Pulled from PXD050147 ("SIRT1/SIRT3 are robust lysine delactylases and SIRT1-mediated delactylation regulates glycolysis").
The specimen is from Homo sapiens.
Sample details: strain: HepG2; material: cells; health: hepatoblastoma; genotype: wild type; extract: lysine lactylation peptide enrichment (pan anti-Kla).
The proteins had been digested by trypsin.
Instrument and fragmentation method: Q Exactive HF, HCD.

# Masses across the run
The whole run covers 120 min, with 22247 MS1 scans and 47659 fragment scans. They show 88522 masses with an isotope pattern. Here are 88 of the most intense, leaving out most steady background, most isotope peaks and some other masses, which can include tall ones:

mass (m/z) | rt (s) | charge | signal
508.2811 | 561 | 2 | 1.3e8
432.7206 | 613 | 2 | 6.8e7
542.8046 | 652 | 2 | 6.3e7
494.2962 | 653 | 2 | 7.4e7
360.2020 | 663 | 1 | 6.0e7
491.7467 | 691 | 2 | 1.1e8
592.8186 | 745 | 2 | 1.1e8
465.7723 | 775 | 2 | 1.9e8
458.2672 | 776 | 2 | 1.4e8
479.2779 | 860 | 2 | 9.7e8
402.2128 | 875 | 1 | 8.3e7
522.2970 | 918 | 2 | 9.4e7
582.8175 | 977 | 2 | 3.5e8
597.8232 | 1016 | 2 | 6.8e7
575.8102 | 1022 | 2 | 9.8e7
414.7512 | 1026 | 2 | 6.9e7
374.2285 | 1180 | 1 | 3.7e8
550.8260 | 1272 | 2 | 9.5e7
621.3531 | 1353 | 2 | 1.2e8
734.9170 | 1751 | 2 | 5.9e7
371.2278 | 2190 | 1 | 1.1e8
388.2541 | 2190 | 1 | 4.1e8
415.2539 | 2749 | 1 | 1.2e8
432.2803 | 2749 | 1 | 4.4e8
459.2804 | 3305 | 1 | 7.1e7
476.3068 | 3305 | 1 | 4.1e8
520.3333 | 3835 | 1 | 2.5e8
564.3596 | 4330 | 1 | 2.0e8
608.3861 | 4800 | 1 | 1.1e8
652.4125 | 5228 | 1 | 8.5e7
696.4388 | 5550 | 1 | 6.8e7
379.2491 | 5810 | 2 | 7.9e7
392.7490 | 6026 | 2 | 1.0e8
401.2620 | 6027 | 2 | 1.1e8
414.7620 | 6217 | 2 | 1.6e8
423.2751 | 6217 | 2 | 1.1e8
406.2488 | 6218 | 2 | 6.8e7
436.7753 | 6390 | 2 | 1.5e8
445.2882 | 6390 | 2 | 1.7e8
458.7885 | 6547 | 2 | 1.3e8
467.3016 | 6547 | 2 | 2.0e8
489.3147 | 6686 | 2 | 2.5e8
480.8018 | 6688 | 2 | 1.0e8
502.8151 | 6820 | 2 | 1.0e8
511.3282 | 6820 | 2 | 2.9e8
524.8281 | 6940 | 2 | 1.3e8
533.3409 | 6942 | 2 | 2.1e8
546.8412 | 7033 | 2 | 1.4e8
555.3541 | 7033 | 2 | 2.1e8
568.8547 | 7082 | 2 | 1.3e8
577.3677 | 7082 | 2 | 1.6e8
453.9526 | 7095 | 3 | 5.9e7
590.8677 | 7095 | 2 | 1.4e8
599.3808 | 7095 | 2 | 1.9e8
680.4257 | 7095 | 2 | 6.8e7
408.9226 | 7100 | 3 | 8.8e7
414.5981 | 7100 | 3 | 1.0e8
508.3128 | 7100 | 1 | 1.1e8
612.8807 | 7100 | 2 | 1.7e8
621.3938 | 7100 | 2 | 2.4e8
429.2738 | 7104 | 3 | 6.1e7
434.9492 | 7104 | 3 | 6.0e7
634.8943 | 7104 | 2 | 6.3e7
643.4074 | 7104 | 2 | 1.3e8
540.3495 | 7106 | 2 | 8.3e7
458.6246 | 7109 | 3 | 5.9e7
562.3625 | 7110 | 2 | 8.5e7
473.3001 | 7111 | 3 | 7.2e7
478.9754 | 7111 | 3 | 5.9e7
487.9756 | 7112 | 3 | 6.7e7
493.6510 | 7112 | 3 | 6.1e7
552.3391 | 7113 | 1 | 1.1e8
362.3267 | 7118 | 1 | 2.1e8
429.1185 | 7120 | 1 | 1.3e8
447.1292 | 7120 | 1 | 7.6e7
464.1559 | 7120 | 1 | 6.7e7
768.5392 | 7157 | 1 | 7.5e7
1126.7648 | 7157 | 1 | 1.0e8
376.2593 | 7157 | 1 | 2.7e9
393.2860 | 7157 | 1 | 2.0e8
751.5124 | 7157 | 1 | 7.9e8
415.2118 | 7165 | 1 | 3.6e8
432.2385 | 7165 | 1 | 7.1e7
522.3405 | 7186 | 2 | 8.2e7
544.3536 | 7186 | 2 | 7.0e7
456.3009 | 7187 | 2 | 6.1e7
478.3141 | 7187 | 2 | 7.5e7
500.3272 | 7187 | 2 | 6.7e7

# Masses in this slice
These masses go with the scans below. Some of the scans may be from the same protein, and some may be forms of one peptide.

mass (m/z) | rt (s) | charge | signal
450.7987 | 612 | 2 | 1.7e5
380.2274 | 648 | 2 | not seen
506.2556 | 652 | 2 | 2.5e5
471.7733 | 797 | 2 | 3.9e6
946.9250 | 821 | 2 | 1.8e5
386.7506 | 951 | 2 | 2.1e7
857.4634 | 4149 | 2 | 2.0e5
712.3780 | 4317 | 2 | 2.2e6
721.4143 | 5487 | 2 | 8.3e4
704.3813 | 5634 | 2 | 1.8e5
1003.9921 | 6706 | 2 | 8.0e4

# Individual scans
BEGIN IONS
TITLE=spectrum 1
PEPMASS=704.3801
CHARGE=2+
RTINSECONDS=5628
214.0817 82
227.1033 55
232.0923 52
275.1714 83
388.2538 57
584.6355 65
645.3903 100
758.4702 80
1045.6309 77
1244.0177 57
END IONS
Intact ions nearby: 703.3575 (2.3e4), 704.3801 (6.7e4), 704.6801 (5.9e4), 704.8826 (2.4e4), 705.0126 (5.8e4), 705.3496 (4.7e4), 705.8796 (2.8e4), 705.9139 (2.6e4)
Proposed peptide: SSGMSSLLGK[+72.0211]IGAK
Assignment confidence: tentative
Ion assignments:
645.3903 y6
275.1714 y3
214.0817 b3-H2O
758.4702 y7
1045.6309 y10
388.2538 y4
232.0923 b3

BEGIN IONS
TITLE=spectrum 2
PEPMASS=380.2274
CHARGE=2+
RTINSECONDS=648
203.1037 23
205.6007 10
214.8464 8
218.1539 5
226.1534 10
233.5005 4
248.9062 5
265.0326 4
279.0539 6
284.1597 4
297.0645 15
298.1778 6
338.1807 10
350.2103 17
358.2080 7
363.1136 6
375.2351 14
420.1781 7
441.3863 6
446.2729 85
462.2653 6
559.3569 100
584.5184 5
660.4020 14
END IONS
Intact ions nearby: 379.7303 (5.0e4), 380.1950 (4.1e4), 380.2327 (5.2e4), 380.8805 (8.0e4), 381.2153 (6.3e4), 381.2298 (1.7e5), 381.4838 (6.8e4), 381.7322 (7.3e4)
Proposed peptide: no reliable match

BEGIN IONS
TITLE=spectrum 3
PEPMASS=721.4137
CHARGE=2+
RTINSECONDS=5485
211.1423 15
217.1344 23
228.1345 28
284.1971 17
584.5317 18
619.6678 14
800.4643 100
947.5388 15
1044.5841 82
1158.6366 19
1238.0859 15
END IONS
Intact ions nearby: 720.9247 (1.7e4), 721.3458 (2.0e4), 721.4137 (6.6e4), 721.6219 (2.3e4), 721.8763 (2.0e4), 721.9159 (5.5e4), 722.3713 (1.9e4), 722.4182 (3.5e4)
Proposed peptide: GIINPFPASK[+72.0211]GIR
Assignment confidence: doubtful
Ion assignments:
800.4643 y7
1044.5841 y9
228.1345 int IN
1158.6366 y10
284.1971 b3
947.5388 y8

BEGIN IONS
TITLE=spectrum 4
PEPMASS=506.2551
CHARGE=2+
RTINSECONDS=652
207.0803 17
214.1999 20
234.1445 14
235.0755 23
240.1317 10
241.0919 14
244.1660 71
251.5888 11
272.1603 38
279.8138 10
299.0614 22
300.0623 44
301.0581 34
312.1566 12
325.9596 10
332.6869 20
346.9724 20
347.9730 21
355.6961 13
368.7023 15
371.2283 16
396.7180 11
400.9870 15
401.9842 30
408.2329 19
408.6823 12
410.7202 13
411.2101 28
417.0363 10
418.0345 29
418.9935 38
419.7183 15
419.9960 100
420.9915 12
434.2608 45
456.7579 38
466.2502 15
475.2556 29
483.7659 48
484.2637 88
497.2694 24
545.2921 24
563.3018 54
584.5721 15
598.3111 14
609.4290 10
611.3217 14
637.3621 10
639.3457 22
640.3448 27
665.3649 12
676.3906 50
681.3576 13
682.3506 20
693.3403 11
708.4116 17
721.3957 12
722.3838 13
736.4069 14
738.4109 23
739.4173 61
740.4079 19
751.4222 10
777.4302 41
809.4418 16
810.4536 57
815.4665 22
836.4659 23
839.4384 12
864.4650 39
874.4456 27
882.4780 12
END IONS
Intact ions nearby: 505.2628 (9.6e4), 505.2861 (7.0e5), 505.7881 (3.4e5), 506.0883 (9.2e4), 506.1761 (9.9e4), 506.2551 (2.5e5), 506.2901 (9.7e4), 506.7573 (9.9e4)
Proposed peptide: M[+15.9949]STLEK[+72.0211]SK
Assignment confidence: fairly confident
Ion assignments:
563.3018 y4
676.3906 y5
434.2608 y3
777.4302 y6
864.4650 y7
545.2921 y4-H2O
235.0755 b2
207.0803 a2
234.1445 y2

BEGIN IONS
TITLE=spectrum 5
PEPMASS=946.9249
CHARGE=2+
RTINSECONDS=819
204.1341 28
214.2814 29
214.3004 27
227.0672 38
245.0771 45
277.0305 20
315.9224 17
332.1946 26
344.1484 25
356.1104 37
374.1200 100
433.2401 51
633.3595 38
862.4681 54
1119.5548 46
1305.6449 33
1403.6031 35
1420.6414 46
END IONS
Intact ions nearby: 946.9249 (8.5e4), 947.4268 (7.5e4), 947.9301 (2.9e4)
Proposed peptide: EDEVDGEEQTQK[+72.0211]TQGK
Assignment confidence: fairly confident
Ion assignments:
374.1200 b3
862.4681 y7
433.2401 y4
1420.6414 y12
1119.5548 y9
245.0771 b2
227.0672 b2-H2O
633.3595 y5
356.1104 b3-H2O
1403.6031 y12-NH3
1305.6449 y11
204.1341 y2
332.1946 y3
344.1484 int DEV

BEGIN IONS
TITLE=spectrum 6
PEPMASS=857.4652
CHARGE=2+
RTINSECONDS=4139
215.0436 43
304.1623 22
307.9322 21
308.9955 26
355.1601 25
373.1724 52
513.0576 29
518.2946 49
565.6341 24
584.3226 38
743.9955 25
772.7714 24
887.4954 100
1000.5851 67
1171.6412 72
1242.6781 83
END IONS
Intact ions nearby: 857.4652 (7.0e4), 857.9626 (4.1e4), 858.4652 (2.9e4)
Proposed peptide: VN[+0.9840]GK[+72.0211]AGNLGGGVVTIER
Assignment confidence: tentative
Ion assignments:
887.4954 y9
1242.6781 y13
1171.6412 y12
1000.5851 y10
373.1724 int N[+0.9840]GK[+72.0211]
518.2946 y4
304.1623 y2

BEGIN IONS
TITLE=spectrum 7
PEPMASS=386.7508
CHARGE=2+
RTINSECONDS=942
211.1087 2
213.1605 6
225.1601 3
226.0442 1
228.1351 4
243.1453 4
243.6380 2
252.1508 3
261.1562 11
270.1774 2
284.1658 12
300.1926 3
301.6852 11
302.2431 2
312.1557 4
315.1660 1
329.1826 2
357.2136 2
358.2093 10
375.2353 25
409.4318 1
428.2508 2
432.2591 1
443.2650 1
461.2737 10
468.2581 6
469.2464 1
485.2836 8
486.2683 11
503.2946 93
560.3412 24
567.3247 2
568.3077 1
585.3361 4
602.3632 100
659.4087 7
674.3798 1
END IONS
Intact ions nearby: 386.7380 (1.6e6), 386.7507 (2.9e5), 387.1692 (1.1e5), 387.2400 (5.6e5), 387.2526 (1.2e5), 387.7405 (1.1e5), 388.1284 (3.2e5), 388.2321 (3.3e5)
Proposed peptide: LVVK[+72.0211]GGK
Assignment confidence: tentative
Ion assignments:
560.3412 y5
261.1562 y3
461.2737 y4
659.4087 y6
213.1605 b2
243.1453 y3-H2O
443.2650 y4-H2O

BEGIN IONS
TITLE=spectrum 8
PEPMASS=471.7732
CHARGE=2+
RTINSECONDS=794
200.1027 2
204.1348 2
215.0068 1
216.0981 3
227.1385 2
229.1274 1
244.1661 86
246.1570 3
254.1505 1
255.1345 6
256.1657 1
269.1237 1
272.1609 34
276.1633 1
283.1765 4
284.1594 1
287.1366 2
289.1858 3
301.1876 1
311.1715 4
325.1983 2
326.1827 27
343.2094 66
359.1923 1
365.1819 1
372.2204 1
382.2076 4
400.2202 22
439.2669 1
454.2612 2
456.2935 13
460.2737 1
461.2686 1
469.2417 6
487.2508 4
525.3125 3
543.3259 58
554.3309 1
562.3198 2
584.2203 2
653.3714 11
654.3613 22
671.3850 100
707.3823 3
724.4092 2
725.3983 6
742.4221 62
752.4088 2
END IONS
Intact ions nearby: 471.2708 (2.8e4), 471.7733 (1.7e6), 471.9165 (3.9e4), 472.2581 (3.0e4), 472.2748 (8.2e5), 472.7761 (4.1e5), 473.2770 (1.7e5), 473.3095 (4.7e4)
Proposed peptide: K[+72.0211]AQSIPAR
Assignment confidence: fairly confident
Ion assignments:
671.3850 y6
244.1661 a2
343.2094 y3
742.4221 y7
543.3259 y5
272.1609 b2
326.1827 y3-NH3
654.3613 y6-NH3
400.2202 b3
456.2935 y4
653.3714 y6-H2O
469.2417 b4-H2O
725.3983 y7-NH3
255.1345 b2-NH3
487.2508 b4
382.2076 b3-H2O
216.0981 int QS
525.3125 y5-H2O
246.1570 y2
724.4092 y7-H2O
287.1366 int AQS
325.1983 y3-H2O
200.1027 int AQ
439.2669 y4-NH3
254.1505 b2-H2O
229.1274 y2-NH3
269.1237 int AQS-H2O
372.2204 a3

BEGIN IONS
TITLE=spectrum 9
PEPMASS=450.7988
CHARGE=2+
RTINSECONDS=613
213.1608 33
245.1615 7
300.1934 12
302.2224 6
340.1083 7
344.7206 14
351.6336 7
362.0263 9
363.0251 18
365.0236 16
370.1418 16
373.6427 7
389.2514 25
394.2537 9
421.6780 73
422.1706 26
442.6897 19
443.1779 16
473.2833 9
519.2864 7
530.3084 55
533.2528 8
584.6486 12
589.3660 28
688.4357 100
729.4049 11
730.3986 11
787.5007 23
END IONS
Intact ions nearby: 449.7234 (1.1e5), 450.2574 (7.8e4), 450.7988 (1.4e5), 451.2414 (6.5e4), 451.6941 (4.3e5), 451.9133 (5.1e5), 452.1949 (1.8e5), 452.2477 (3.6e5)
Proposed peptide: LVVK[+72.0211]GGKK
Assignment confidence: leaning
Ion assignments:
688.4357 y6
213.1608 b2
589.3660 y5
389.2514 y4
787.5007 y7
344.7206 y6++
394.2537 y7++

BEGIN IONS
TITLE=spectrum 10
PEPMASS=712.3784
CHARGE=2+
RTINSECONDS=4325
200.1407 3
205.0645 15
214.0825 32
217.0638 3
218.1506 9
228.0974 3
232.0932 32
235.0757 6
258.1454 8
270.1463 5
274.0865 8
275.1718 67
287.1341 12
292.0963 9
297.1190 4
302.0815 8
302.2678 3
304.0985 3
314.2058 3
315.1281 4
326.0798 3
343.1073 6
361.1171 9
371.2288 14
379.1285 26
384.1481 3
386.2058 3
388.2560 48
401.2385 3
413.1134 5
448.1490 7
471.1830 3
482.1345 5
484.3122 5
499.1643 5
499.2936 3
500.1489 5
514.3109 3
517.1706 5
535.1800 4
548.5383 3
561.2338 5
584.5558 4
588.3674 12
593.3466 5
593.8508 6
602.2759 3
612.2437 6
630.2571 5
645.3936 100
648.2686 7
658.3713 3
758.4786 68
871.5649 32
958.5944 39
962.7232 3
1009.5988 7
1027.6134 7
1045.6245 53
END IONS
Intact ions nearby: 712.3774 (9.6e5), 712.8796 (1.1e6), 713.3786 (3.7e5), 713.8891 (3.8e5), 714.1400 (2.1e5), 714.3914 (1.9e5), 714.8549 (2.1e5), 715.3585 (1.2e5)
Proposed peptide: SSGM[+15.9949]SSLLGK[+72.0211]IGAK
Assignment confidence: fairly confident
Ion assignments:
645.3936 y6
758.4786 y7
275.1718 y3
1045.6245 y10
388.2560 y4
958.5944 y9
871.5649 y8
214.0825 b3-H2O
232.0932 b3
379.1285 b4
205.0645 int GM[+15.9949]
371.2288 y4-NH3
588.3674 y5
218.1506 y2
361.1171 b4-H2O
292.0963 int SGM[+15.9949]
274.0865 int SGM[+15.9949]-H2O
258.1454 y3-NH3
648.2686 b7-H2O
448.1490 b5-H2O
1027.6134 y10-H2O
235.0757 int M[+15.9949]S
484.3122 int LLGK[+72.0211]
535.1800 b6-H2O
315.1281 b4-CH4SO
602.2759 b7-CH4SO
401.2385 int SSLL
514.3109 y10-H2O++
217.0638 int M[+15.9949]S-H2O
200.1407 y2-H2O
314.2058 int K[+72.0211]I

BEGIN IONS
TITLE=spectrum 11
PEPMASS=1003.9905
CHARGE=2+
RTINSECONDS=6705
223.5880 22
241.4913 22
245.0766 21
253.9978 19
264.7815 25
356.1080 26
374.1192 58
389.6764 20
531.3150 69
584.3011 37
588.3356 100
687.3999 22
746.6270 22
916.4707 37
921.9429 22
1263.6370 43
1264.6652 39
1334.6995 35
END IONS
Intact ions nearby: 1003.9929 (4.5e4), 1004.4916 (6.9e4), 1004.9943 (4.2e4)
Proposed peptide: EDELWASFLNDVGPK[+72.0211]SK
Assignment confidence: leaning
Lower-ranked matches: EDELWASFLNDVGPKSK[+72.0211] [doubtful]
Ion assignments for the leading candidate:
588.3356 y5
531.3150 y4
374.1192 b3
1263.6370 y11
916.4707 y8
1334.6995 y12
356.1080 b3-H2O
687.3999 y6
921.9429 b16-H2O++
245.0766 b2

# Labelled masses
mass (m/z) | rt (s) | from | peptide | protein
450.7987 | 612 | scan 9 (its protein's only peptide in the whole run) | LVVK[+72.0211]GGKK (uncertain) | RPL22, if the peptide is right (rests on one peptide)
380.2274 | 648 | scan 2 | unknown | -
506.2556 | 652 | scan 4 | M[+15.9949]STLEK[+72.0211]SK | CFDP1
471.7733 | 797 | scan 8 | K[+72.0211]AQSIPAR | CFDP1
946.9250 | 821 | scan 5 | EDEVDGEEQTQK[+72.0211]TQGK | CFDP1
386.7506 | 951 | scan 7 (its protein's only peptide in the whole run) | LVVK[+72.0211]GGK (only a guess) | RPL22, if the peptide is right (rests on one peptide)
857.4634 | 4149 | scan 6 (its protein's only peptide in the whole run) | VN[+0.9840]GK[+72.0211]AGNLGGGVVTIER (only a guess) | RPL22, if the peptide is right (rests on one peptide)
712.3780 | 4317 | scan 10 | SSGM[+15.9949]SSLLGK[+72.0211]IGAK | CFDP1
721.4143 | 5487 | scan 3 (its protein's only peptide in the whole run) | GIINPFPASK[+72.0211]GIR (only a guess) | KIF21A, if the peptide is right (rests on one peptide)
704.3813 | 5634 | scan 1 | SSGMSSLLGK[+72.0211]IGAK (only a guess) | CFDP1, if the peptide is right
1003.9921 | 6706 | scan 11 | EDELWASFLNDVGPK[+72.0211]SK (site uncertain) | CFDP1

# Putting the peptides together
- Scans 4, 5, 8, 10 and 11: 5 peptides of Craniofacial development protein 1 (CFDP1, Q9UEE9). These scans cover residues 36-51, 54-61, 110-126, 221-234 and 238-245 of its 299 residues. Scan 1 may belong here too.